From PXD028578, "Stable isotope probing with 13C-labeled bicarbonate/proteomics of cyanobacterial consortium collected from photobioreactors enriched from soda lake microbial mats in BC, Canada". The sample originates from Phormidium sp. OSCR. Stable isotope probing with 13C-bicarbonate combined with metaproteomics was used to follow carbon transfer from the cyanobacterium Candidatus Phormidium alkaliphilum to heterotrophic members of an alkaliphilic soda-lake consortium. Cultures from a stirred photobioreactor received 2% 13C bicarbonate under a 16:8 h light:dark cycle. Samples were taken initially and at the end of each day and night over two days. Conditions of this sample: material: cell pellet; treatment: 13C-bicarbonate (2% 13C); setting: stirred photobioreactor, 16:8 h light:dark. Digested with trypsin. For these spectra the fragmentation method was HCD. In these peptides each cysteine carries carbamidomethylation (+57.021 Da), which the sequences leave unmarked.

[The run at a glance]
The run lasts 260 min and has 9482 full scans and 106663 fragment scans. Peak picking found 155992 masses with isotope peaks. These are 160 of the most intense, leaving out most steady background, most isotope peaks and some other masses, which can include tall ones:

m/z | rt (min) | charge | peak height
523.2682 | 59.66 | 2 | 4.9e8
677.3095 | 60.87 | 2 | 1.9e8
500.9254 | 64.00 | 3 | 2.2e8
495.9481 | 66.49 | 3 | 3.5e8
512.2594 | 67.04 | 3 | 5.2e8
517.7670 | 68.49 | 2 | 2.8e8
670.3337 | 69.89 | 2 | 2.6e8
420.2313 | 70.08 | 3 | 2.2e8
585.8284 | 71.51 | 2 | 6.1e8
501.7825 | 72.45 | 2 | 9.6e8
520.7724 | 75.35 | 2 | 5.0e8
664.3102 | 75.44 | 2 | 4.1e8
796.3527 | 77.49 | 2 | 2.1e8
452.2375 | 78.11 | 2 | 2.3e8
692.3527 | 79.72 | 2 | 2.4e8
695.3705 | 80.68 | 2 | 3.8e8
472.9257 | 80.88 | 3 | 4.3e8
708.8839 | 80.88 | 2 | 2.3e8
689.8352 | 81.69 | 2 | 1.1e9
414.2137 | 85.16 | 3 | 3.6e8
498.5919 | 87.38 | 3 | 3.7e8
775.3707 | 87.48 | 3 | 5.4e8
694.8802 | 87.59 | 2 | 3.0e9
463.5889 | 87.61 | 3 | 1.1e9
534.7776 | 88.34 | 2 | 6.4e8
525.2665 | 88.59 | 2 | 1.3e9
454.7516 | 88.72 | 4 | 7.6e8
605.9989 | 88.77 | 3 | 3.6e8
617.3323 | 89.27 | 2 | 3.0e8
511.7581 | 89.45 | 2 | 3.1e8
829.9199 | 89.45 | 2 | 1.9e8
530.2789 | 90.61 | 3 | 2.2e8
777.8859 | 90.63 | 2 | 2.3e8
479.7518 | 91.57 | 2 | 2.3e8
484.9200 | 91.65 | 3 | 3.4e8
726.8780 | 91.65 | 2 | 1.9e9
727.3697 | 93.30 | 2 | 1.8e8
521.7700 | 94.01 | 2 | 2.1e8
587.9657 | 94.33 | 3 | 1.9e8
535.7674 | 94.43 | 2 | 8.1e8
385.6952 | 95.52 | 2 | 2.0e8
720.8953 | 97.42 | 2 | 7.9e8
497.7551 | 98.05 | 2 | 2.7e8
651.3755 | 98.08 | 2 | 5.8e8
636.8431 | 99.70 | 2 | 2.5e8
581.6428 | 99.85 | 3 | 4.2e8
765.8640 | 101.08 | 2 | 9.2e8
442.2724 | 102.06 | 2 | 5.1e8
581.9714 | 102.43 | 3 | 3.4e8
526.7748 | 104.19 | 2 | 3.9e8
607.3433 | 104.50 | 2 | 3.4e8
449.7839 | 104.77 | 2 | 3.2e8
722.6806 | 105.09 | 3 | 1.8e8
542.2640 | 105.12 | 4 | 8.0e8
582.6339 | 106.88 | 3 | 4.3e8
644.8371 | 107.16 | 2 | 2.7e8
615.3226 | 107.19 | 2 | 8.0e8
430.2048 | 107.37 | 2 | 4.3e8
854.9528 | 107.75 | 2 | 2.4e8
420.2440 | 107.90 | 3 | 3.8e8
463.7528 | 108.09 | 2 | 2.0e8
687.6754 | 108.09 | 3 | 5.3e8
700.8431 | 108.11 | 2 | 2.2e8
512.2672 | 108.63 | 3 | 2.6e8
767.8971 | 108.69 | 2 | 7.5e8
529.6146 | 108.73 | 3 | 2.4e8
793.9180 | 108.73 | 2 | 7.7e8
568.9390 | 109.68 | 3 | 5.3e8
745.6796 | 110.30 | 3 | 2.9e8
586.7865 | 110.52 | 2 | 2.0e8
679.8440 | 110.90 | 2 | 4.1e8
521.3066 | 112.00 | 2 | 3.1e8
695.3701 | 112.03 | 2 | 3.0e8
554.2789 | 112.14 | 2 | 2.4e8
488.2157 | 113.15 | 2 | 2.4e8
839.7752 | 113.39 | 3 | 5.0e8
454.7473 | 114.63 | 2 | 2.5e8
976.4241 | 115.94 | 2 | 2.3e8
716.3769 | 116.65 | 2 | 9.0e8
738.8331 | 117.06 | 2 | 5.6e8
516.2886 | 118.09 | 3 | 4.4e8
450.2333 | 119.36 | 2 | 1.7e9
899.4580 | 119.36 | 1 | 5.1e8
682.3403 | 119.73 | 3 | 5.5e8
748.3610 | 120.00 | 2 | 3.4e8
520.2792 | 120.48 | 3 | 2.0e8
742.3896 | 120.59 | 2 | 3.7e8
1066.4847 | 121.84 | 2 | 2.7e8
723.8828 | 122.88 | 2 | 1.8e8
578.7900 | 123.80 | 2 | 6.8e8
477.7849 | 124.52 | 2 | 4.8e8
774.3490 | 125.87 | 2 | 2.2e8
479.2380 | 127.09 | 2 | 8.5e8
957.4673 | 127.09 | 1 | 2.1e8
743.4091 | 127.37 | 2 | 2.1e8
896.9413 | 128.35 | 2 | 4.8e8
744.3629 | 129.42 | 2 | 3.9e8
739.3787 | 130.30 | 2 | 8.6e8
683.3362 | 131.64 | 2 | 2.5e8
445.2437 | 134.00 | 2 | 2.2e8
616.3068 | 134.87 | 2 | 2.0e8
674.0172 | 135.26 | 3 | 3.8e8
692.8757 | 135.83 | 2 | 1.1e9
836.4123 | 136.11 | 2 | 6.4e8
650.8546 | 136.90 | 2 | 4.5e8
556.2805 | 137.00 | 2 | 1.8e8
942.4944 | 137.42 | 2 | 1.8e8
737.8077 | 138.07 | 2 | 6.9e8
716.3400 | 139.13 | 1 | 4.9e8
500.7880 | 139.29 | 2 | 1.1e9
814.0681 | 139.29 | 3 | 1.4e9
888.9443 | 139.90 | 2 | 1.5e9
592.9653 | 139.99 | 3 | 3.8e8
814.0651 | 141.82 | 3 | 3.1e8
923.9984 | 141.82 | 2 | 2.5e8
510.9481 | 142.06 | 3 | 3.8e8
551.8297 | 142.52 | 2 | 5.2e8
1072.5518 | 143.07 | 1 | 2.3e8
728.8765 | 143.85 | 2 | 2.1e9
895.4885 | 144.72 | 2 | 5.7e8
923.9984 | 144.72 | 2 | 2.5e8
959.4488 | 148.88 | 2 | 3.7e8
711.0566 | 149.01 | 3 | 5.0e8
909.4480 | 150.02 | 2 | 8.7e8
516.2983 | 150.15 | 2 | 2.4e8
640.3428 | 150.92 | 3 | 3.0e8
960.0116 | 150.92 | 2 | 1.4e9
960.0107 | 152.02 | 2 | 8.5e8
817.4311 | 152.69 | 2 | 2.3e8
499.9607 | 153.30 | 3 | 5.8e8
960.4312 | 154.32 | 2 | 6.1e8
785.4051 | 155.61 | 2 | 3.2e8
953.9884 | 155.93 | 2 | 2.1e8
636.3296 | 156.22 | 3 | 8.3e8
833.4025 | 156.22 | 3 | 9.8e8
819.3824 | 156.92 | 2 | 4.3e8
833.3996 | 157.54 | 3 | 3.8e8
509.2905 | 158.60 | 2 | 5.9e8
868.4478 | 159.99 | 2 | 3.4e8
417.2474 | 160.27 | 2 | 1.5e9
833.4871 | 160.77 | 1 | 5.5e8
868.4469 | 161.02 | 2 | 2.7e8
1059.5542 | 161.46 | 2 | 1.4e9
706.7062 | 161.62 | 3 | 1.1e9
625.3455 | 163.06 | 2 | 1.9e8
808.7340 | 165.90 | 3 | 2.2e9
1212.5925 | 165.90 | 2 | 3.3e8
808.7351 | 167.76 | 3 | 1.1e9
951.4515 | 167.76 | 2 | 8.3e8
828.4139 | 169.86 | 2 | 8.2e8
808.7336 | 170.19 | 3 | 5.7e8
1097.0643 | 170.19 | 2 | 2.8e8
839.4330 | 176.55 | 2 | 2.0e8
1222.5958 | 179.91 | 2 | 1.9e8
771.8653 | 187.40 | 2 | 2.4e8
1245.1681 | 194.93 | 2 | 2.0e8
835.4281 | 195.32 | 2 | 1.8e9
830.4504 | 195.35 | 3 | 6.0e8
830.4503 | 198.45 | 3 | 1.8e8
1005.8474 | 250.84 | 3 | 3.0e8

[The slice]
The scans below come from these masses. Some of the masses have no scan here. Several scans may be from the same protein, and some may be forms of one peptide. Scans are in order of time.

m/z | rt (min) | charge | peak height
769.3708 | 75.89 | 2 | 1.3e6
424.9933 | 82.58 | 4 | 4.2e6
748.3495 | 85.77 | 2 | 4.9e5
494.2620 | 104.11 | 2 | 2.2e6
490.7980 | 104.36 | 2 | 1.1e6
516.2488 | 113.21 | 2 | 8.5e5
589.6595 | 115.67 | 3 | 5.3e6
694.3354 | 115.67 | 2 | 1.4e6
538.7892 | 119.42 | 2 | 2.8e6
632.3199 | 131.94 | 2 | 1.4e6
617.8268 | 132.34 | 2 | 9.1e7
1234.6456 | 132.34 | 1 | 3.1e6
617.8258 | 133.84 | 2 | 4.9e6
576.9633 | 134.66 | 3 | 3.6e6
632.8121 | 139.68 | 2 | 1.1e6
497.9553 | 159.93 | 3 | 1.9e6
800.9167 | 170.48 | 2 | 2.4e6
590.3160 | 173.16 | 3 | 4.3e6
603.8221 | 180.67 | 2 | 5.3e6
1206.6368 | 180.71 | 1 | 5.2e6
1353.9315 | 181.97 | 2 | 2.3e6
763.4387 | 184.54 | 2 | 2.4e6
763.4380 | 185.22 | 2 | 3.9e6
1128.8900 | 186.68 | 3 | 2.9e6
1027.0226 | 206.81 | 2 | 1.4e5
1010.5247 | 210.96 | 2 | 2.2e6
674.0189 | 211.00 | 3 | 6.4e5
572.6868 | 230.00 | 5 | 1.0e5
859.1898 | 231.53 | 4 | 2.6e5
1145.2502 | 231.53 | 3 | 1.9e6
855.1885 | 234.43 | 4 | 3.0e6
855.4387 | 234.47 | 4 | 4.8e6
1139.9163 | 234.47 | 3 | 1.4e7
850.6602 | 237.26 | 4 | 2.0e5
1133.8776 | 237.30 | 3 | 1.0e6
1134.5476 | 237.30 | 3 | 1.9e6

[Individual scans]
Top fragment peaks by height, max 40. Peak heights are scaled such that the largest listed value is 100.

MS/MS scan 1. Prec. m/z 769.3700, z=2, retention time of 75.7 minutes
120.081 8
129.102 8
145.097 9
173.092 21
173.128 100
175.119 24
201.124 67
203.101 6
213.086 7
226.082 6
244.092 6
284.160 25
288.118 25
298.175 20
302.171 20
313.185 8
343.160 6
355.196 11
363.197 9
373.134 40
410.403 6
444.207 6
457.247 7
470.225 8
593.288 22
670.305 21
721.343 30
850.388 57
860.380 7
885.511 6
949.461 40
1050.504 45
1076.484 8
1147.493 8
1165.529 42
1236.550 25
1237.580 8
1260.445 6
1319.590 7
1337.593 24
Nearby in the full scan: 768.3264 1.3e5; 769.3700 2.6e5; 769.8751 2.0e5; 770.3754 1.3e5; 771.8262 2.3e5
First choice: SITADTVEQTETSR (0.99)
Protein: Chemotaxis protein (NIES30_09270, A0A1U7J724, Phormidium tenue)
Fragment matches: 145.097 [internal TA-CO] | 173.092 [internal TA] | 173.128 [a2] | 175.119 [y1] | 201.124 [b2] | 284.160 [b3-H2O] | 288.118 [internal TAD] | 302.171 [b3] | 355.196 [b4-H2O] | 363.197 [y3] | 470.225 [b5-H2O] | 593.288 [y5] | 721.343 [y6] | 850.388 [y7] | 949.461 [y8] | 1050.504 [y9] | 1165.529 [y10] | 1236.550 [y11] | 1319.590 [y12-H2O] | 1337.593 [y12]

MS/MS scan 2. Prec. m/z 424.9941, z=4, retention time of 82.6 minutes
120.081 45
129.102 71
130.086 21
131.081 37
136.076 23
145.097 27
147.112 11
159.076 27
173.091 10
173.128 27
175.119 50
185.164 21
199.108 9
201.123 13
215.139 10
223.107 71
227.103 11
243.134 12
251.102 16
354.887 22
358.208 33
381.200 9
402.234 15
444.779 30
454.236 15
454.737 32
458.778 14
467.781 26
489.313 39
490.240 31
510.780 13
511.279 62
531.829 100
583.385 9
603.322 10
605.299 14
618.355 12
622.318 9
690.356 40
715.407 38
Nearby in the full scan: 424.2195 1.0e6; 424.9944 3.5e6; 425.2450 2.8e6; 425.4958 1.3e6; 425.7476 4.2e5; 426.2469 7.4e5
First choice: IVKLEVDANPESVKR (0.90)
Fragment matches: 175.119 [y1] | 185.164 [a2] | 358.208 [y6++] | 489.313 [y4] | 583.385 [b5] | 618.355 [y5] | 622.318 [y11++] | 715.407 [y6]

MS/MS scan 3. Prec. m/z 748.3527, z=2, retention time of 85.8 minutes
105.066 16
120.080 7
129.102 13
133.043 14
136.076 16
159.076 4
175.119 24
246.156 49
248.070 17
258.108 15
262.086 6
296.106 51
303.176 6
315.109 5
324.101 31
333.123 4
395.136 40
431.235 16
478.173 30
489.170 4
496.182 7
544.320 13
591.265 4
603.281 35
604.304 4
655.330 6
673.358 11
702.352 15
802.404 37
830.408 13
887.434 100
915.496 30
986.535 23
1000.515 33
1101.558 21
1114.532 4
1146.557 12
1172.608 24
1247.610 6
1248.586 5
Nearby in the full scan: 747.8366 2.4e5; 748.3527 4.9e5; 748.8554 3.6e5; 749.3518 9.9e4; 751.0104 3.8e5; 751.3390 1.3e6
First choice: CYATIGQVGNADAR (0.99)
Fragment matches: 133.043 [a1] | 136.076 [immonium Y] | 175.119 [y1] | 246.156 [y2] | 258.108 [internal ADA] | 296.106 [a2] | 324.101 [b2] | 395.136 [b3] | 478.173 [b4-H2O] | 496.182 [b4] | 591.265 [b5-H2O] | 603.281 [y6] | 702.352 [y7] | 830.408 [y8] | 887.434 [y9] | 1000.515 [y10] | 1101.558 [y11] | 1172.608 [y12]

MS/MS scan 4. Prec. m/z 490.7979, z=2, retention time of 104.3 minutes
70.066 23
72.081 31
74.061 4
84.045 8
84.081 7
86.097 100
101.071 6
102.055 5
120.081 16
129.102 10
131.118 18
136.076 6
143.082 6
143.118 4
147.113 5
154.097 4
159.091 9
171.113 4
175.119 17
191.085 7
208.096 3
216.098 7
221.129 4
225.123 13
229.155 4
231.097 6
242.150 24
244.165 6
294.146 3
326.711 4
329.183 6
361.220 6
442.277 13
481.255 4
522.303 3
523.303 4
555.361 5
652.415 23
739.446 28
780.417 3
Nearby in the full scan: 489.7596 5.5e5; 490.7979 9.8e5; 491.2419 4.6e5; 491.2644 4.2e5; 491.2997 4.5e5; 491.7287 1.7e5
First choice: IQSPLGPIR (0.99)
Protein: Surface antigen (D15) (Osc7112_4402, K9VNA4, Phormidium nigroviride)
Fragment matches: 70.066 [immonium P] | 84.045 [immonium Q-NH3] | 86.097 [immonium L/I] | 101.071 [immonium Q] | 143.118 [internal LG-CO] | 171.113 [internal LG] | 175.119 [y1] | 216.098 [internal QS] | 225.123 [b2-NH3] | 242.150 [b2] | 326.711 [y6++] | 329.183 [b3] | 361.220 [y7-H2O++] | 442.277 [y4] | 555.361 [y5] | 652.415 [y6] | 739.446 [y7]

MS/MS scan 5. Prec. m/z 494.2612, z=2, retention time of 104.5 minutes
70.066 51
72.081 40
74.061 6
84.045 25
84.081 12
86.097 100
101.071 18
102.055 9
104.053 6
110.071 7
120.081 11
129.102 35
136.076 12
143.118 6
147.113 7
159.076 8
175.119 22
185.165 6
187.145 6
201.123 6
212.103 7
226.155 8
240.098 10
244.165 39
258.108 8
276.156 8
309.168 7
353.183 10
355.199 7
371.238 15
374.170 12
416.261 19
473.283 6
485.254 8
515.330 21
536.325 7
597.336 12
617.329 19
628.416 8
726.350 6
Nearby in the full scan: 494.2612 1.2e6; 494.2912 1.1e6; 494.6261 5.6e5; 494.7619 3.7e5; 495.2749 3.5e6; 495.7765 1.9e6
First choice: QELPFEPK (0.95)
Fragment matches: 70.066 [immonium P] | 84.045 [immonium E-H2O] | 84.081 [immonium K-NH3] | 86.097 [immonium L/I] | 101.071 [a1] | 102.055 [immonium E] | 120.081 [immonium F] | 129.102 [y1-H2O] | 147.113 [y1] | 226.155 [y2-H2O] | 240.098 [b2-H2O] | 244.165 [y2] | 258.108 [b2] | 309.168 [y5++] | 353.183 [b3-H2O] | 355.199 [y3-H2O] | 374.170 [internal PFE] | 485.254 [prec-H2O++] | 617.329 [y5] | 726.350 [b6-H2O]

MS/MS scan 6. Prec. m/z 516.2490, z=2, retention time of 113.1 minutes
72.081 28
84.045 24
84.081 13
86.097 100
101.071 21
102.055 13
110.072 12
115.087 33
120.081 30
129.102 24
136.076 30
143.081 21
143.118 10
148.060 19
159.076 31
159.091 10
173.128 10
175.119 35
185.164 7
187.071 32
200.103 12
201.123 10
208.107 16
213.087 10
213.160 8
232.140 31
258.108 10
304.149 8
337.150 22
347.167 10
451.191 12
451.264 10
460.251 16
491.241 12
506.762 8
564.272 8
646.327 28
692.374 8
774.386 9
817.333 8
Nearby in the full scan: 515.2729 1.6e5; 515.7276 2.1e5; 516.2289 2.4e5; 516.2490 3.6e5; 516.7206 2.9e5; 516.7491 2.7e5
First choice: DAAQWLDGR (0.99)
Fragment matches: 84.045 [immonium Q-NH3] | 86.097 [immonium L/I] | 101.071 [immonium Q] | 115.087 [internal AA-CO] | 143.081 [internal AA] | 159.076 [a2] | 159.091 [immonium W] | 175.119 [y1] | 187.071 [b2] | 200.103 [internal AQ] | 232.140 [y2] | 258.108 [b3] | 347.167 [y3] | 460.251 [y4] | 646.327 [y5] | 774.386 [y6]

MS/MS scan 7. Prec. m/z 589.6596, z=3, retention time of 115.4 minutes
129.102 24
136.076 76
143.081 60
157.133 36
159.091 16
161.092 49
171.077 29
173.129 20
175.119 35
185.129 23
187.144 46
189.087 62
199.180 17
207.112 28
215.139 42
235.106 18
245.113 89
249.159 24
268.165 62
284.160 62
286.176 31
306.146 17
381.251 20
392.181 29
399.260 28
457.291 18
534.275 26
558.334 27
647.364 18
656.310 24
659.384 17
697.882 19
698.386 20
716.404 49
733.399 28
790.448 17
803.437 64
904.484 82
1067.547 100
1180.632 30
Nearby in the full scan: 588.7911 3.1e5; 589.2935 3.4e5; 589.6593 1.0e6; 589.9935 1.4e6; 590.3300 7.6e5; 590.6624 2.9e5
First choice: STLATLIYTSGTTGRPK (0.99)
Fragment matches: 129.102 [y1-H2O] | 136.076 [immonium Y] | 157.133 [internal LA-CO] | 161.092 [a2] | 171.077 [b2-H2O] | 185.129 [internal LA] | 187.144 [internal TL-CO] | 189.087 [b2] | 215.139 [internal TL] | 268.165 [internal TLA-H2O] | 284.160 [b3-H2O] | 286.176 [internal TLA] | 399.260 [internal LATL] | 457.291 [y4] | 534.275 [y10++] | 558.334 [y5] | 647.364 [y12++] | 659.384 [y6] | 697.882 [y13++] | 698.386 [y13++ isotope] | 716.404 [y7] | 733.399 [y14++] | 803.437 [y8] | 904.484 [y9] | 1067.547 [y10] | 1180.632 [y11]

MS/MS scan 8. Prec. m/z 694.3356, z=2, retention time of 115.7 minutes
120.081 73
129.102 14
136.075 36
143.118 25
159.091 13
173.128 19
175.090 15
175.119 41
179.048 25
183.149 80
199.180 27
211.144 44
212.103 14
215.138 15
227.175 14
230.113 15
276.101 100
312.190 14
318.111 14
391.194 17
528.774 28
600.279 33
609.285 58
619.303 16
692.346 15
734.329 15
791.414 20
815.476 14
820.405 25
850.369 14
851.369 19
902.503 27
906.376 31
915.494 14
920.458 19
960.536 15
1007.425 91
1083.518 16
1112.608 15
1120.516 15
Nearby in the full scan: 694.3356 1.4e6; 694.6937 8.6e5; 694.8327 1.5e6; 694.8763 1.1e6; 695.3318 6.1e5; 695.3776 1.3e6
First choice: GIPLTGDDIDTDR (0.99)
Fragment matches: 143.118 [a2] | 175.119 [y1] | 312.190 [internal PLT] | 391.194 [y3] | 600.279 [y11-H2O++] | 609.285 [y11++] | 619.303 [y5] | 734.329 [y6] | 906.376 [y8] | 1007.425 [y9] | 1120.516 [y10]

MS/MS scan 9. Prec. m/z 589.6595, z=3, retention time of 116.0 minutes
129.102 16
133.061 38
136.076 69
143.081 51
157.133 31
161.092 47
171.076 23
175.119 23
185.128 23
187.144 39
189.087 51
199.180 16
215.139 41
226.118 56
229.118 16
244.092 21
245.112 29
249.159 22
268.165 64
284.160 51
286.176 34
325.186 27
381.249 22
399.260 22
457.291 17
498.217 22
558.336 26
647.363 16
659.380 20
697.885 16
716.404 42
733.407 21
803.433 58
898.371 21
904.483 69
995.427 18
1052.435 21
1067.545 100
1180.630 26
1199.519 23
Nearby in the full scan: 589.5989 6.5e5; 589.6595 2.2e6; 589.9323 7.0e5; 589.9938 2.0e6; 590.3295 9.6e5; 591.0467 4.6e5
Same precursor as scan 7. The peaks in common include scan 7's y7, y8, y9, y10, y11, y12++, y13++ and y14++.
First choice: STLATLIYTSGTTGRPK (0.99)
Fragment matches: 129.102 [y1-H2O] | 136.076 [immonium Y] | 157.133 [internal LA-CO] | 161.092 [a2] | 171.076 [b2-H2O] | 185.128 [internal LA] | 187.144 [internal TL-CO] | 189.087 [b2] | 215.139 [internal TL] | 268.165 [internal TLA-H2O] | 284.160 [b3-H2O] | 286.176 [internal TLA] | 399.260 [internal LATL] | 457.291 [y4] | 558.336 [y5] | 647.363 [y12++] | 659.380 [y6] | 697.885 [y13++] | 716.404 [y7] | 733.407 [y14++] | 803.433 [y8] | 904.483 [y9] | 1067.545 [y10] | 1180.630 [y11]

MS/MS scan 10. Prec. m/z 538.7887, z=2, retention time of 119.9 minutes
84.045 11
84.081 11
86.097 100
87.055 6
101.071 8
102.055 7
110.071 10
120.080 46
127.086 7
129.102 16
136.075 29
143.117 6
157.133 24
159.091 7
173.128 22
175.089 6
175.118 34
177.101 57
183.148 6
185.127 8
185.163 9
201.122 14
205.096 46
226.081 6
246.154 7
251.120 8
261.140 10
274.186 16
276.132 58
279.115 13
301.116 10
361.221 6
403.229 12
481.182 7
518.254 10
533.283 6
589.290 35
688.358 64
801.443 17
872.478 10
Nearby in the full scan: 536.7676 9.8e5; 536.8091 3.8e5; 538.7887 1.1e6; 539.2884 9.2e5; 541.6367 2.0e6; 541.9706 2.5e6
First choice: GFAIVADEVR (0.99)
Protein: Chemotaxis protein (NIES30_09270, A0A1U7J724, Phormidium tenue)
Fragment matches: 84.045 [immonium E-H2O] | 86.097 [immonium L/I] | 102.055 [immonium E] | 120.080 [immonium F] | 157.133 [internal AI-CO] | 175.118 [y1] | 177.101 [a2] | 185.127 [internal AI] | 205.096 [b2] | 274.186 [y2] | 276.132 [b3] | 403.229 [y3] | 518.254 [y4] | 589.290 [y5] | 688.358 [y6] | 801.443 [y7] | 872.478 [y8]

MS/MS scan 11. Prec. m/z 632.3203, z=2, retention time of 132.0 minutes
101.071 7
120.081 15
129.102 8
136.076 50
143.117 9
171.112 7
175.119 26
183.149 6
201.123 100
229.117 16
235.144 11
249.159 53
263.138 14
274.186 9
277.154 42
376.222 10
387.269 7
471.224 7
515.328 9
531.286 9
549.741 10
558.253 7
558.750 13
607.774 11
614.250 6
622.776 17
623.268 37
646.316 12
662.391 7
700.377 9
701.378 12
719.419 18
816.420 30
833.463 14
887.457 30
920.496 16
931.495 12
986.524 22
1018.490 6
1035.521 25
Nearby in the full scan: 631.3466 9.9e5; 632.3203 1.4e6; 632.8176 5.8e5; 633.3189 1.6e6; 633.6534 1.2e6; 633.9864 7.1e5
First choice: DIDSNGFQIVR (0.99)
Fragment matches: 101.071 [immonium Q] | 120.081 [immonium F] | 175.119 [y1] | 201.123 [a2] | 229.117 [b2] | 274.186 [y2] | 387.269 [y3] | 515.328 [y4] | 662.391 [y5] | 719.419 [y6] | 833.463 [y7] | 920.496 [y8] | 1018.490 [y9-NH3] | 1035.521 [y9]

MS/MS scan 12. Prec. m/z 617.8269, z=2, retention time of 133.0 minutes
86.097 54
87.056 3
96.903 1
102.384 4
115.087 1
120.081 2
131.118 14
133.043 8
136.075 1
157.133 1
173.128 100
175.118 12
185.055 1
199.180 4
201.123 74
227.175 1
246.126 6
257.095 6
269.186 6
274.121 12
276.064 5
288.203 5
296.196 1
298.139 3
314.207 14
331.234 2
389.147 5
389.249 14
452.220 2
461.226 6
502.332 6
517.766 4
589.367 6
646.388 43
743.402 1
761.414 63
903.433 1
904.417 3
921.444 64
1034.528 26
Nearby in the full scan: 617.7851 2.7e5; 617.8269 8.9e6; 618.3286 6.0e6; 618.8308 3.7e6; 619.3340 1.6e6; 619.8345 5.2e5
First choice: SLLCDGSITLR (0.99)
Fragment matches: 86.097 [immonium L/I] | 133.043 [immonium C(cam)] | 173.128 [a2] | 175.118 [y1] | 199.180 [internal LL-CO] | 201.123 [b2] | 227.175 [internal LL] | 246.126 [internal LC-CO] | 274.121 [internal LC] | 276.064 [internal CD] | 288.203 [y2] | 296.196 [b3-H2O] | 314.207 [b3] | 389.147 [internal LCD] | 389.249 [y3] | 452.220 [y8-H2O++] | 461.226 [y8++] | 502.332 [y4] | 517.766 [y9++] | 589.367 [y5] | 646.388 [y6] | 743.402 [y7-H2O] | 761.414 [y7] | 903.433 [y8-H2O] | 904.417 [y8-NH3] | 921.444 [y8] | 1034.528 [y9]

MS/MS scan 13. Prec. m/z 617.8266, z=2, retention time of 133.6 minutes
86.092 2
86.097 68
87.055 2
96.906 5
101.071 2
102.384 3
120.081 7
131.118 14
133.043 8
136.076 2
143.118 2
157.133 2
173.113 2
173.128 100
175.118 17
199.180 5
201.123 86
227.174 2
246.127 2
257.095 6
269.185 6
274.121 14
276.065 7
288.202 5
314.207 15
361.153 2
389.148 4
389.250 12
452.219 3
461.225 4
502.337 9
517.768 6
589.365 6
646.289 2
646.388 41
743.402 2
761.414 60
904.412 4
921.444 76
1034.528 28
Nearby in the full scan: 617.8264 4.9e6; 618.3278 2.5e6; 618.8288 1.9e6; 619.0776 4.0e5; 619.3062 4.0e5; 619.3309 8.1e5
The same precursor as scan 12. Shared peaks include scan 12's y4, y5, y6, y7, y8, y8++, y9 and y9++.
First choice: SLLCDGSITLR (0.99)
Fragment matches: 86.097 [immonium L/I] | 133.043 [immonium C(cam)] | 173.128 [a2] | 175.118 [y1] | 199.180 [internal LL-CO] | 201.123 [b2] | 227.174 [internal LL] | 246.127 [internal LC-CO] | 274.121 [internal LC] | 276.065 [internal CD] | 288.202 [y2] | 314.207 [b3] | 389.148 [internal LCD] | 389.250 [y3] | 452.219 [y8-H2O++] | 461.225 [y8++] | 502.337 [y4] | 517.768 [y9++] | 589.365 [y5] | 646.289 [b6] | 646.388 [y6] | 743.402 [y7-H2O] | 761.414 [y7] | 904.412 [y8-NH3] | 921.444 [y8] | 1034.528 [y9]

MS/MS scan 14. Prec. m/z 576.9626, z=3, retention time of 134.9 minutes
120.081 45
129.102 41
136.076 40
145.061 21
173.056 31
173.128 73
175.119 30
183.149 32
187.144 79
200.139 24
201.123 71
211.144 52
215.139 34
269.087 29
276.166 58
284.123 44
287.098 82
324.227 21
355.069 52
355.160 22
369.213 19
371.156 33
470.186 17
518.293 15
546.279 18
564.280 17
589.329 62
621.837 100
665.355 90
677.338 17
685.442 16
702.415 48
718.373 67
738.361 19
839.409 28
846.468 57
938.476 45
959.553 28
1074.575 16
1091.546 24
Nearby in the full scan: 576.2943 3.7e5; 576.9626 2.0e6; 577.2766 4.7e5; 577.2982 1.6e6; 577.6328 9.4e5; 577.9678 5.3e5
First choice: DGNISPADIKEALETR (0.99)
Fragment matches: 145.061 [a2] | 173.056 [b2] | 173.128 [internal IS-CO] | 175.119 [y1] | 201.123 [internal IS] | 269.087 [b3-H2O] | 276.166 [y2] | 284.123 [internal PAD] | 287.098 [b3] | 369.213 [internal ISPA] | 371.156 [internal SPAD] | 470.186 [b5-NH3] | 518.293 [y4] | 589.329 [y5] | 621.837 [y11++] | 665.355 [y12++] | 718.373 [y6] | 846.468 [y7] | 959.553 [y8] | 1074.575 [y9]

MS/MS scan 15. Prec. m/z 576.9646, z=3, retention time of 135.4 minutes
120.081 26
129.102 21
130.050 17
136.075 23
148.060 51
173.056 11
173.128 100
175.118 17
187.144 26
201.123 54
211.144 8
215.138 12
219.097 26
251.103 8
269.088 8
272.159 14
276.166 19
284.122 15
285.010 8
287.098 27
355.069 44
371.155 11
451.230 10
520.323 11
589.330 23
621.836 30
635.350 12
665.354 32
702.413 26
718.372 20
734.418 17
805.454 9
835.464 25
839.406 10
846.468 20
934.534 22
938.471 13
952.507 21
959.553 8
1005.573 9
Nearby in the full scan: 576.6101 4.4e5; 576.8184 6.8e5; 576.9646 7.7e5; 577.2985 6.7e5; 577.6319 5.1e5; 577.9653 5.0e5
Same precursor as scan 14. The peaks in common include that scan's y1, y2, y5, y6, y7, y8, y11++ and y12++.
First choice: DGNISPADIKEALETR (0.99)
Fragment matches: 173.056 [b2] | 175.118 [y1] | 269.088 [b3-H2O] | 276.166 [y2] | 284.122 [internal PAD] | 287.098 [b3] | 371.155 [internal SPAD] | 589.330 [y5] | 621.836 [y11++] | 665.354 [y12++] | 718.372 [y6] | 846.468 [y7] | 959.553 [y8]

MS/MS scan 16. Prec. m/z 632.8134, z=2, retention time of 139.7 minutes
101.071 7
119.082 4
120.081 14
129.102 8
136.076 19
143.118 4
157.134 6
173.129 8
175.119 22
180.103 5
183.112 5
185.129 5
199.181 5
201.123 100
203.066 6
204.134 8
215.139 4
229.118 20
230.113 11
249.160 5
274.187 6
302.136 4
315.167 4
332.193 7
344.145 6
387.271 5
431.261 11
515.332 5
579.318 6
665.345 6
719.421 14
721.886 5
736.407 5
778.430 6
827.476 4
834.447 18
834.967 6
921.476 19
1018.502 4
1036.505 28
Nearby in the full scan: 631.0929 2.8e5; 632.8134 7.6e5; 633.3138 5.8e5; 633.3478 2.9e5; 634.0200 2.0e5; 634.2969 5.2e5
Compared with scan 11, this peptide measures about 0.99 Da heavier. Shared peaks include scan 11's b2, y1, y2, y3, y4 and y6. Shifted by that mass: scan 11's y7 to 834.447, y8 to 921.476, y9 to 1036.505.
First choice: DIDSN(+0.98)GFQIVR (0.99)
Fragment matches: 101.071 [immonium Q] | 120.081 [immonium F] | 175.119 [y1] | 201.123 [a2] | 203.066 [internal DS] | 229.118 [b2] | 274.187 [y2] | 344.145 [b3] | 387.271 [y3] | 515.332 [y4] | 719.421 [y6] | 834.447 [y7] | 921.476 [y8] | 1018.502 [y9-H2O] | 1036.505 [y9]

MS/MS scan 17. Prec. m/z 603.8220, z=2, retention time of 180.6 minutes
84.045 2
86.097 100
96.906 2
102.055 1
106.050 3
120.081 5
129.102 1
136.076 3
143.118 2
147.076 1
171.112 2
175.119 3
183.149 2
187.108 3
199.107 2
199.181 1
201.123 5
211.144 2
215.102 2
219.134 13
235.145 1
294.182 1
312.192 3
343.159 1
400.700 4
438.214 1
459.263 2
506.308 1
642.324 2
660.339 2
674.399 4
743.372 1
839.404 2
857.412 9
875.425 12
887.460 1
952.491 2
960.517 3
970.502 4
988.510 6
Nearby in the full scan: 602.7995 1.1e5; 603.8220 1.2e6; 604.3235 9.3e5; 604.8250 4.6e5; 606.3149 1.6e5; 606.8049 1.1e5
First choice: TPIFGGSTGGLLS (0.99)
Fragment matches: 86.097 [immonium L/I] | 106.050 [y1] | 120.081 [immonium F] | 171.112 [a2] | 183.149 [internal PI-CO] | 199.107 [b2] | 201.123 [y2-H2O] | 211.144 [internal PI] | 219.134 [y2] | 294.182 [b3-H2O] | 312.192 [b3] | 459.263 [b4] | 642.324 [b7-H2O] | 660.339 [b7] | 743.372 [b8-H2O] | 857.412 [b10-H2O] | 875.425 [b10] | 960.517 [a11] | 970.502 [b11-H2O] | 988.510 [b11]

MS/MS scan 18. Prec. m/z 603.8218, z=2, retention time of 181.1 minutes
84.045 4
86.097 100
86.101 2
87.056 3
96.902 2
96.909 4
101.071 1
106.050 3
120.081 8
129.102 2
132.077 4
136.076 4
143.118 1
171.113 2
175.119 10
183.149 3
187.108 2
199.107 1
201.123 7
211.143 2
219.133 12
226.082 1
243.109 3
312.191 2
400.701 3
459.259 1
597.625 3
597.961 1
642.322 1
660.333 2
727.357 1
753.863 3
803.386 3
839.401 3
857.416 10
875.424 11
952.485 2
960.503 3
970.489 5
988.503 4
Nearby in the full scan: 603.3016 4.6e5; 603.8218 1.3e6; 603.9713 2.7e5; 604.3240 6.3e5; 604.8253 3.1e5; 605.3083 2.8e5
Same precursor as scan 17. The peaks in common include scan 17's b2, b3, b4, b7, b10, b11, y1 and y2.
First choice: TPIFGGSTGGLLS (0.99)
Fragment matches: 86.097 [immonium L/I] | 106.050 [y1] | 120.081 [immonium F] | 171.113 [a2] | 183.149 [internal PI-CO] | 199.107 [b2] | 201.123 [y2-H2O] | 211.143 [internal PI] | 219.133 [y2] | 312.191 [b3] | 459.259 [b4] | 642.322 [b7-H2O] | 660.333 [b7] | 857.416 [b10-H2O] | 875.424 [b10] | 970.489 [b11-H2O] | 988.503 [b11]

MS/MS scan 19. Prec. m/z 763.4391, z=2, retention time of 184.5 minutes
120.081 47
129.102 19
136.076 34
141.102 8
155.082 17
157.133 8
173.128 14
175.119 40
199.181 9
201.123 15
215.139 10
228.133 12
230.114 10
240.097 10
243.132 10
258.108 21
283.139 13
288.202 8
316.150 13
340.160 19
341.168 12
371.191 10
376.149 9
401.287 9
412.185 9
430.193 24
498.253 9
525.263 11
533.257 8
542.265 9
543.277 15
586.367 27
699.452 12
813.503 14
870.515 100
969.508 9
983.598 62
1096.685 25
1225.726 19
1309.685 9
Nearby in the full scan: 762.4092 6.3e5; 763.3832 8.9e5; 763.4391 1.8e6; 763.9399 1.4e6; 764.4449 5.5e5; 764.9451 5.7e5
First choice: ATQELLGNLGQLLR (0.99)
Fragment matches: 155.082 [b2-H2O] | 175.119 [y1] | 215.139 [internal EL-CO] | 228.133 [internal NL] | 230.114 [internal TQ] | 240.097 [internal QE-H2O] | 243.132 [internal EL] | 258.108 [internal QE] | 283.139 [b3-H2O] | 288.202 [y2] | 371.191 [internal QEL] | 401.287 [y3] | 412.185 [b4-H2O] | 430.193 [b4] | 525.263 [b5-H2O] | 543.277 [b5] | 586.367 [y5] | 699.452 [y6] | 870.515 [y8] | 983.598 [y9] | 1096.685 [y10] | 1225.726 [y11]

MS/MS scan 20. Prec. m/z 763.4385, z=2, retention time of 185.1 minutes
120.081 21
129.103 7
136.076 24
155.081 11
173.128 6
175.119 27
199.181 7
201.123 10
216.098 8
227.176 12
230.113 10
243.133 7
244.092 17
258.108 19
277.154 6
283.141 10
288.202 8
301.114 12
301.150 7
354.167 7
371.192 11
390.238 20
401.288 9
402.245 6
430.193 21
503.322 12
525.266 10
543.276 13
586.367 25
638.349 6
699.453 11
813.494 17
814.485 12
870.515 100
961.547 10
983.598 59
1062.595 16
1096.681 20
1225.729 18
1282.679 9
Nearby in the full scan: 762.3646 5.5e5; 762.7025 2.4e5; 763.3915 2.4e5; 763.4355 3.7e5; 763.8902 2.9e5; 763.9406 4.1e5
Same precursor as scan 19. Shared peaks include that scan's y2, y3, y5, y6, y8, y9, y10 and y11.
First choice: ATQELLGNLGQLLR (0.99)
Fragment matches: 155.081 [b2-H2O] | 175.119 [y1] | 199.181 [internal LL-CO] | 227.176 [internal LL] | 230.113 [internal TQ] | 243.133 [internal EL] | 258.108 [internal QE] | 283.141 [b3-H2O] | 288.202 [y2] | 301.150 [b3] | 371.192 [internal QEL] | 401.288 [y3] | 430.193 [b4] | 525.266 [b5-H2O] | 543.276 [b5] | 586.367 [y5] | 638.349 [b6-H2O] | 699.453 [y6] | 813.494 [y7] | 870.515 [y8] | 983.598 [y9] | 1096.681 [y10] | 1225.729 [y11]

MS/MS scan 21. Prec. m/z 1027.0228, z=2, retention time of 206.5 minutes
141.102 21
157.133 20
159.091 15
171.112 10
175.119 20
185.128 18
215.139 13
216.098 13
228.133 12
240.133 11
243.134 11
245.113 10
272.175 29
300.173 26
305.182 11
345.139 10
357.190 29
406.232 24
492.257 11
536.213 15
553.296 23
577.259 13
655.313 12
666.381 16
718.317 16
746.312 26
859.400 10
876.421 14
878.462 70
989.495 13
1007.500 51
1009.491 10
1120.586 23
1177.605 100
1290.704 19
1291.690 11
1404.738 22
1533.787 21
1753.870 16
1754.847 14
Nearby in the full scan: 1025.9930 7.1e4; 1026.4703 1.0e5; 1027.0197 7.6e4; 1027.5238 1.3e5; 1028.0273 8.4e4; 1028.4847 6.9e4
First choice: IWGYENLGIEPDIFTSAK (0.99)
Fragment matches: 159.091 [immonium W] | 171.112 [internal LG] | 215.139 [internal IE-CO] | 228.133 [internal NL] | 243.134 [internal IE] | 272.175 [a2] | 300.173 [b2] | 305.182 [y3] | 357.190 [b3] | 406.232 [y4] | 536.213 [internal WGYE] | 553.296 [y5] | 666.381 [y6] | 746.312 [b6-NH3] | 859.400 [b7-NH3] | 876.421 [b7] | 878.462 [y8] | 989.495 [y9-H2O] | 1007.500 [y9] | 1120.586 [y10] | 1177.605 [y11] | 1290.704 [y12] | 1404.738 [y13] | 1533.787 [y14] | 1753.870 [y16]

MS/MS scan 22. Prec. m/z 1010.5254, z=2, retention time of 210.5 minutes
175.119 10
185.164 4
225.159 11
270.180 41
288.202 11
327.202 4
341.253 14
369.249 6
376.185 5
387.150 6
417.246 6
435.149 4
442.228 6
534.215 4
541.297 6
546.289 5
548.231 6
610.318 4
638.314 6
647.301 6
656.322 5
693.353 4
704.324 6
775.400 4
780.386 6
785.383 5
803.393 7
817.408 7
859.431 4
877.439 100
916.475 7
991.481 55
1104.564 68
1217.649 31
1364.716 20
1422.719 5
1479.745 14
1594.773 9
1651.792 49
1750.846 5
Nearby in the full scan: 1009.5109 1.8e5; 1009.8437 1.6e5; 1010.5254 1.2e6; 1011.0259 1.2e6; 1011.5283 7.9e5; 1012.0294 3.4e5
First choice: VGLVGDDFILNPSFEEIR (0.99)
Fragment matches: 175.119 [y1] | 270.180 [b3] | 288.202 [y2] | 327.202 [internal GLVG] | 341.253 [a4] | 369.249 [b4] | 376.185 [internal DFI] | 387.150 [internal VGDD] | 417.246 [y3] | 435.149 [internal GDDF] | 541.297 [b6] | 546.289 [y4] | 638.314 [b7-H2O] | 656.322 [b7] | 693.353 [y5] | 775.400 [a8] | 780.386 [y6] | 785.383 [b8-H2O] | 803.393 [b8] | 859.431 [y7-H2O] | 877.439 [y7] | 916.475 [b9] | 991.481 [y8] | 1104.564 [y9] | 1217.649 [y10] | 1364.716 [y11] | 1479.745 [y12] | 1594.773 [y13] | 1651.792 [y14] | 1750.846 [y15]

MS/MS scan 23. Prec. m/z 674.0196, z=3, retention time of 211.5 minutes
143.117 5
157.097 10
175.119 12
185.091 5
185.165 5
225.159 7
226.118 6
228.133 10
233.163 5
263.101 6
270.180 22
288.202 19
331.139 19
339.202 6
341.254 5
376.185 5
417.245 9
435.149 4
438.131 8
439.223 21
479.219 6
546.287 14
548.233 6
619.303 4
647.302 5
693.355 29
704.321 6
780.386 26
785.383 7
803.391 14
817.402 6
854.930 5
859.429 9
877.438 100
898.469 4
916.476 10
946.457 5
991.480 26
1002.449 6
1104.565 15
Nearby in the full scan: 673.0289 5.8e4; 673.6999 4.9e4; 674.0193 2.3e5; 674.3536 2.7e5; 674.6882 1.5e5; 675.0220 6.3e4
Same neutral mass as scan 22, in a different charge state. Recurring here: scan 22's y2, y3, y4, y5, y6, y7, y8 and y9.
First choice: VGLVGDDFILNPSFEEIR (0.99)
Fragment matches: 157.097 [b2] | 175.119 [y1] | 185.091 [internal PS] | 228.133 [internal LN] | 263.101 [internal DF] | 270.180 [b3] | 288.202 [y2] | 376.185 [internal DFI] | 417.245 [y3] | 435.149 [internal GDDF] | 439.223 [y7++] | 546.287 [y4] | 693.355 [y5] | 780.386 [y6] | 785.383 [b8-H2O] | 803.391 [b8] | 817.402 [y14-H2O++] | 859.429 [y7-H2O] | 877.438 [y7] | 898.469 [b9-H2O] | 916.476 [b9] | 991.480 [y8] | 1104.565 [y9]

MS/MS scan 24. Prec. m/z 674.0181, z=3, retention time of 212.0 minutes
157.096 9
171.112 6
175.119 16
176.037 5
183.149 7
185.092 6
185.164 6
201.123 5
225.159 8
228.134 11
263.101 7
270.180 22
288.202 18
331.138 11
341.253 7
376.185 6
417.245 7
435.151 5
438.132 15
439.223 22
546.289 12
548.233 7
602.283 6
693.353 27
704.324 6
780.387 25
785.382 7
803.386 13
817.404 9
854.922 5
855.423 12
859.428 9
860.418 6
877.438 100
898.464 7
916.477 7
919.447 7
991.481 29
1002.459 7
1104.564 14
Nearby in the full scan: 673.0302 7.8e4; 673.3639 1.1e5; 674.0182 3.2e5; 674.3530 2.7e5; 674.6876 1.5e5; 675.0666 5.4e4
Same neutral mass as scan 22, in a different charge state, but 2 min later. The peaks in common include scan 22's y2, y3, y4, y5, y6, y7, y8 and y9.
First choice: VGLVGDDFILNPSFEEIR (0.99)
Fragment matches: 157.096 [b2] | 171.112 [internal GL] | 175.119 [y1] | 185.092 [internal PS] | 228.134 [internal LN] | 263.101 [internal DF] | 270.180 [b3] | 288.202 [y2] | 376.185 [internal DFI] | 417.245 [y3] | 435.151 [internal GDDF] | 439.223 [y7++] | 546.289 [y4] | 693.353 [y5] | 780.387 [y6] | 785.382 [b8-H2O] | 803.386 [b8] | 859.428 [y7-H2O] | 860.418 [y7-NH3] | 877.438 [y7] | 898.464 [b9-H2O] | 916.477 [b9] | 991.481 [y8] | 1104.564 [y9]

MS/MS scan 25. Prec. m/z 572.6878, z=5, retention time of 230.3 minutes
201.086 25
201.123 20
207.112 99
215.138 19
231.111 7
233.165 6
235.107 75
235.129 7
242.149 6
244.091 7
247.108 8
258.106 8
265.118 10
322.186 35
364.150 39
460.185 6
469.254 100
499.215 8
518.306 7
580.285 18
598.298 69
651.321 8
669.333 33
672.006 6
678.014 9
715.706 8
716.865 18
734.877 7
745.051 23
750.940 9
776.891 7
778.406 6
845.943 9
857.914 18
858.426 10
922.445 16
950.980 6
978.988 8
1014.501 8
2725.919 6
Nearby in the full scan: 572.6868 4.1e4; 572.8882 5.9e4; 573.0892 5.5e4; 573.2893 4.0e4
First choice: unknown

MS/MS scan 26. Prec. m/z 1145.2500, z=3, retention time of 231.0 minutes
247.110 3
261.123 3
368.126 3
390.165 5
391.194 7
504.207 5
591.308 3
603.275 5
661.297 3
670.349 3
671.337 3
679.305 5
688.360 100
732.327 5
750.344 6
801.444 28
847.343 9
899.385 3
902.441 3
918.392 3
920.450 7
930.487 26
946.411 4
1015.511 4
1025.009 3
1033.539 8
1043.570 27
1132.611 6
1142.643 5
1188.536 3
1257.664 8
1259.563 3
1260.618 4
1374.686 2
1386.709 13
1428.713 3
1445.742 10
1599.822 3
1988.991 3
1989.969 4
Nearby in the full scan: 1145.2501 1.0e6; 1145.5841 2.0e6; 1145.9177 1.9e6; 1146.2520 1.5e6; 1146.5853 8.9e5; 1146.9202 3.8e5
First choice: GM(+15.99)YPTLAGLIVQNAPYDKVEDVLEIPSLSER (0.90)
Fragment matches: 261.123 [internal YP] | 368.126 [b3] | 391.194 [y3] | 591.308 [y5] | 661.297 [b6-H2O] | 670.349 [y6-H2O] | 671.337 [y6-NH3] | 679.305 [b6] | 688.360 [y6] | 750.344 [b7] | 801.444 [y7] | 902.441 [b9-H2O] | 920.450 [b9] | 930.487 [y8] | 1033.539 [b10] | 1043.570 [y9] | 1132.611 [b11] | 1142.643 [y10] | 1257.664 [y11] | 1386.709 [y12] | 1428.713 [b14-NH3] | 1445.742 [b14] | 1988.991 [y17]

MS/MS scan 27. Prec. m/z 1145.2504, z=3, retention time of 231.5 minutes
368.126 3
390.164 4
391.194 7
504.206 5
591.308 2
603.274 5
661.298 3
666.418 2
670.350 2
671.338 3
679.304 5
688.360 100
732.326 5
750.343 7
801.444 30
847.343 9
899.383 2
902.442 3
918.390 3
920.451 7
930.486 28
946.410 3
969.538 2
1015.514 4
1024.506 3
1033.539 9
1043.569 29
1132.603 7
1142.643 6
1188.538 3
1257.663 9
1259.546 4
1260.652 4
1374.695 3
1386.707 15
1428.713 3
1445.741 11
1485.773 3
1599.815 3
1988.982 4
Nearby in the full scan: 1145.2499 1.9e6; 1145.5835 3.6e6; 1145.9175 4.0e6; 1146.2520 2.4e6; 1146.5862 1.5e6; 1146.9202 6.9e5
Same precursor as scan 26. The peaks in common include scan 26's y5, y6, y7, y8, y9, y10, y11 and y12.
First choice: GM(+15.99)YPTLAGLIVQNAPYDKVEDVLEIPSLSER (0.90)
Fragment matches: 368.126 [b3] | 391.194 [y3] | 591.308 [y5] | 661.298 [b6-H2O] | 670.350 [y6-H2O] | 671.338 [y6-NH3] | 679.304 [b6] | 688.360 [y6] | 750.343 [b7] | 801.444 [y7] | 902.442 [b9-H2O] | 920.451 [b9] | 930.486 [y8] | 969.538 [b10-CH4SO] | 1033.539 [b10] | 1043.569 [y9] | 1132.603 [b11] | 1142.643 [y10] | 1257.663 [y11] | 1260.652 [b12] | 1374.695 [b13] | 1386.707 [y12] | 1428.713 [b14-NH3] | 1445.741 [b14] | 1485.773 [y13]

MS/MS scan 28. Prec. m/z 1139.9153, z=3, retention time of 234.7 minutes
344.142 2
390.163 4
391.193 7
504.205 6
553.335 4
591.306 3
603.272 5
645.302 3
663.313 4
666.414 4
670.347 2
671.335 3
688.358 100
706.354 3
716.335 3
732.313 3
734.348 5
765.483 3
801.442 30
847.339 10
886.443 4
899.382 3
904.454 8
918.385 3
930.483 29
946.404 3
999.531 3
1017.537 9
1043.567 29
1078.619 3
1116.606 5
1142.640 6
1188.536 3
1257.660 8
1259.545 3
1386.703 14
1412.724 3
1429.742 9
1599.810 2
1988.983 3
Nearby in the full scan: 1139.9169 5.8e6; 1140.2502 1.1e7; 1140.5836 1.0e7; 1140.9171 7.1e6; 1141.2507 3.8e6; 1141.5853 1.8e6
Against scan 26, this peptide measures about 16.00 Da lighter. Recurring here: scan 26's y5, y6, y7, y8, y9, y10, y11 and y12. Moved by the same mass: that scan's b6 to 663.313, b7 to 734.348, b9 to 904.454, b10 to 1017.537, b11 to 1116.606.
First choice: GMYPTLAGLIVQNAPYDKVEDVLEIPSLSER (0.90)
Fragment matches: 344.142 [internal VED] | 391.193 [y3] | 553.335 [internal PTLAGL] | 591.306 [y5] | 645.302 [b6-H2O] | 663.313 [b6] | 670.347 [y6-H2O] | 671.335 [y6-NH3] | 688.358 [y6] | 706.354 [a7] | 716.335 [b7-H2O] | 734.348 [b7] | 801.442 [y7] | 886.443 [b9-H2O] | 904.454 [b9] | 930.483 [y8] | 999.531 [b10-H2O] | 1017.537 [b10] | 1043.567 [y9] | 1116.606 [b11] | 1142.640 [y10] | 1257.660 [y11] | 1386.703 [y12] | 1412.724 [b14-NH3] | 1429.742 [b14]

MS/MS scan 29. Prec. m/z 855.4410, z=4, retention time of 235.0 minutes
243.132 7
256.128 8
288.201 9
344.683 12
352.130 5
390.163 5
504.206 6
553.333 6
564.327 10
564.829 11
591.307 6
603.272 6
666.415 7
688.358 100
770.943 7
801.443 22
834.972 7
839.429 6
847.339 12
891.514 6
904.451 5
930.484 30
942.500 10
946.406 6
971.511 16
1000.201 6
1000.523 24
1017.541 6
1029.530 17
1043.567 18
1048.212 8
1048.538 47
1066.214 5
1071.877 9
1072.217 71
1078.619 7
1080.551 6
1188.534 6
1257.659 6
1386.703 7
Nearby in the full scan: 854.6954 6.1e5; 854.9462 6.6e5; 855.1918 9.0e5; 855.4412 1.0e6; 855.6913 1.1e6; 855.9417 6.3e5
Relative to scan 28, this peptide measures about 1.01 Da heavier. Recurring here: that scan's b10, y5, y6, y7, y8, y9, y11 and y12.
First choice: GMYPTLAGLIVQN(+0.98)APYDKVEDVLEIPSLSER (0.70); alternatively GMYPTLAGLIVQ(+0.98)NAPYDKVEDVLEIPSLSER (0.15); alternatively GMYPTLAGLIVQNAPYDKVEDVLEIPSLSER selected as M+1 (0.05)
Fragment matches, assuming the first: 344.683 [y6++] | 352.130 [b3] | 553.333 [internal PTLAGL] | 591.307 [y5] | 688.358 [y6] | 801.443 [y7] | 904.451 [b9] | 930.484 [y8] | 1017.541 [b10] | 1043.567 [y9] | 1257.659 [y11] | 1386.703 [y12]

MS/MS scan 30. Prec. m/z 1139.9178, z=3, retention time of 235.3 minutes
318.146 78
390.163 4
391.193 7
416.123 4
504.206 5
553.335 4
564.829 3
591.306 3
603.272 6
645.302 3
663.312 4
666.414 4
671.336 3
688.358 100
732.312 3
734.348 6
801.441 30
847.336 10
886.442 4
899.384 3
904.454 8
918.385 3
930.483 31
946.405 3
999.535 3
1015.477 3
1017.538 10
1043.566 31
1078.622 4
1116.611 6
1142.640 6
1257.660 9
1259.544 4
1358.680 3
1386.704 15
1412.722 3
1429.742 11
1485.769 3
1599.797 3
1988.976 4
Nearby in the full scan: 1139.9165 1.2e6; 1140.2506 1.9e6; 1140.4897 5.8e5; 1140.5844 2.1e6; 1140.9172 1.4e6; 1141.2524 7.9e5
The same precursor as scan 28. Shared peaks include scan 28's y5, y6, y7, y8, y9, y10, y11 and y12.
First choice: GMYPTLAGLIVQNAPYDKVEDVLEIPSLSER (0.90)
Fragment matches: 391.193 [y3] | 553.335 [internal PTLAGL] | 591.306 [y5] | 645.302 [b6-H2O] | 663.312 [b6] | 671.336 [y6-NH3] | 688.358 [y6] | 734.348 [b7] | 801.441 [y7] | 886.442 [b9-H2O] | 904.454 [b9] | 930.483 [y8] | 999.535 [b10-H2O] | 1017.538 [b10] | 1043.566 [y9] | 1116.611 [b11] | 1142.640 [y10] | 1257.660 [y11] | 1386.704 [y12] | 1412.722 [b14-NH3] | 1429.742 [b14] | 1485.769 [y13]

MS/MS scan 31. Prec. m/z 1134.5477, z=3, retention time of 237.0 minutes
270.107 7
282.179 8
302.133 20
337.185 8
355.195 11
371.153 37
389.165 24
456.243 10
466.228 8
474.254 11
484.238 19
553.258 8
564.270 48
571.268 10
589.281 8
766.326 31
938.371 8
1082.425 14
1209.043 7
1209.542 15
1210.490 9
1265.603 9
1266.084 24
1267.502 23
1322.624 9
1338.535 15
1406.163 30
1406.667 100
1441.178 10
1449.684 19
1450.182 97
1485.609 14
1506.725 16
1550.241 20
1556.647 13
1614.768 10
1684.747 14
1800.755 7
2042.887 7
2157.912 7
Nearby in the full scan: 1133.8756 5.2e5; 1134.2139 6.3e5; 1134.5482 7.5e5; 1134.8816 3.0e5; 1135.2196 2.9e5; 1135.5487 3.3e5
First choice: TAESISPAILFIDELDKAFAGGAGSGDSDGGTSSR selected as M+2 (0.90)
Fragment matches: 282.179 [internal PAI] | 302.133 [b3] | 371.153 [b4-H2O] | 389.165 [b4] | 484.238 [b5-H2O] | 564.270 [y6] | 571.268 [b6-H2O] | 589.281 [b6] | 766.326 [y8] | 938.371 [y10] | 1082.425 [y12] | 1209.043 [y25++] | 1209.542 [y25++ isotope] | 1210.490 [y14] | 1267.502 [y15] | 1338.535 [y16] | 1406.163 [y29++] | 1406.667 [y29++ isotope] | 1441.178 [y30-NH3++] | 1449.684 [y30++] | 1450.182 [y30++ isotope] | 1485.609 [y17] | 1556.647 [y18] | 1684.747 [y19]

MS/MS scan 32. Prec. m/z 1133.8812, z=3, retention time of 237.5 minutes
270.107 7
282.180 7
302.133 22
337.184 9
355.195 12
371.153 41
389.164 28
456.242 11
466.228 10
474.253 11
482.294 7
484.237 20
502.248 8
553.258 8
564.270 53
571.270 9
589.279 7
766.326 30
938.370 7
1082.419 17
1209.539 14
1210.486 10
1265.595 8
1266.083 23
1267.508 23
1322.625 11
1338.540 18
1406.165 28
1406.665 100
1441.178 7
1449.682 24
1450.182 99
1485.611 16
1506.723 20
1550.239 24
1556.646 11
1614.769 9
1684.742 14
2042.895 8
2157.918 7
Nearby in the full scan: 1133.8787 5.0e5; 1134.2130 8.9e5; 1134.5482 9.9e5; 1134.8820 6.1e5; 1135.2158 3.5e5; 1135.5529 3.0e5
First choice: TAESISPAILFIDELDKAFAGGAGSGDSDGGTSSR (0.90)
Fragment matches: 282.180 [internal PAI] | 302.133 [b3] | 371.153 [b4-H2O] | 389.164 [b4] | 474.253 [a5] | 484.237 [b5-H2O] | 502.248 [b5] | 564.270 [y6] | 571.270 [b6-H2O] | 589.279 [b6] | 766.326 [y8] | 938.370 [y10] | 1082.419 [y12] | 1210.486 [y14] | 1267.508 [y15] | 1338.540 [y16] | 1406.165 [y29++] | 1441.178 [y30-NH3++] | 1449.682 [y30++] | 1485.611 [y17] | 1556.646 [y18] | 1684.742 [y19]

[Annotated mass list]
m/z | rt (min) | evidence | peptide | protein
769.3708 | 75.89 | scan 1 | SITADTVEQTETSR | Chemotaxis protein (A0A1U7J724)
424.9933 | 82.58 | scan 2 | IVKLEVDANPESVKR | -
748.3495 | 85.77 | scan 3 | CYATIGQVGNADAR | -
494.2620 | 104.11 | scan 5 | QELPFEPK | -
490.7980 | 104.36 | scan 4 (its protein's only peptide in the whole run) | IQSPLGPIR | Surface antigen (D15) (K9VNA4) (rests on one peptide)
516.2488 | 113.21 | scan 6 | DAAQWLDGR | -
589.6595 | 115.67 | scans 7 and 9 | STLATLIYTSGTTGRPK | -
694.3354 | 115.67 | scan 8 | GIPLTGDDIDTDR | -
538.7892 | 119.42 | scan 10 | GFAIVADEVR | Chemotaxis protein (A0A1U7J724)
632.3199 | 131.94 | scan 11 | DIDSNGFQIVR | -
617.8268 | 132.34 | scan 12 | SLLCDGSITLR | -
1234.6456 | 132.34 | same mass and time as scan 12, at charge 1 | SLLCDGSITLR | -
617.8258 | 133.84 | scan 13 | SLLCDGSITLR | -
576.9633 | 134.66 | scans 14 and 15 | DGNISPADIKEALETR | -
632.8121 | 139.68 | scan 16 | DIDSN(+0.98)GFQIVR | -
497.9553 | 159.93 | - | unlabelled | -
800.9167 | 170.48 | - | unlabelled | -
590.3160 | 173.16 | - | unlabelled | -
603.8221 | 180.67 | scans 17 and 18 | TPIFGGSTGGLLS | -
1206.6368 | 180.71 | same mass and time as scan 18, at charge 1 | TPIFGGSTGGLLS | -
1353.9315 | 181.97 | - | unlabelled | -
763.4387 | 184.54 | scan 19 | ATQELLGNLGQLLR | -
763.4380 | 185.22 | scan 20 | ATQELLGNLGQLLR | -
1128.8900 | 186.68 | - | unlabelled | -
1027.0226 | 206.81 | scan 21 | IWGYENLGIEPDIFTSAK | -
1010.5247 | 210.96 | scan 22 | VGLVGDDFILNPSFEEIR | -
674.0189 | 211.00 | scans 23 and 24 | VGLVGDDFILNPSFEEIR | -
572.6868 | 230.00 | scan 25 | unlabelled | -
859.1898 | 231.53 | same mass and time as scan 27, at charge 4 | GM(+15.99)YPTLAGLIVQNAPYDKVEDVLEIPSLSER | -
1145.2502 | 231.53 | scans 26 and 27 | GM(+15.99)YPTLAGLIVQNAPYDKVEDVLEIPSLSER | -
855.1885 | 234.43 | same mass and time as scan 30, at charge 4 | GMYPTLAGLIVQNAPYDKVEDVLEIPSLSER | -
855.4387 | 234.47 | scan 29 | GMYPTLAGLIVQN(+0.98)APYDKVEDVLEIPSLSER (uncertain) | -
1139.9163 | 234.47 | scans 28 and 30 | GMYPTLAGLIVQNAPYDKVEDVLEIPSLSER | -
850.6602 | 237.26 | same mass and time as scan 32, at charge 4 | TAESISPAILFIDELDKAFAGGAGSGDSDGGTSSR | -
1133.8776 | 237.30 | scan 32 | TAESISPAILFIDELDKAFAGGAGSGDSDGGTSSR | -
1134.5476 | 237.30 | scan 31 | TAESISPAILFIDELDKAFAGGAGSGDSDGGTSSR selected as M+2 | -

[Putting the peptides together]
- Scans 1 and 10: 2 peptides of Chemotaxis protein (NIES30_09270, A0A1U7J724, Phormidium tenue). These scans cover residues 738-747 and 815-828 of its 879 residues.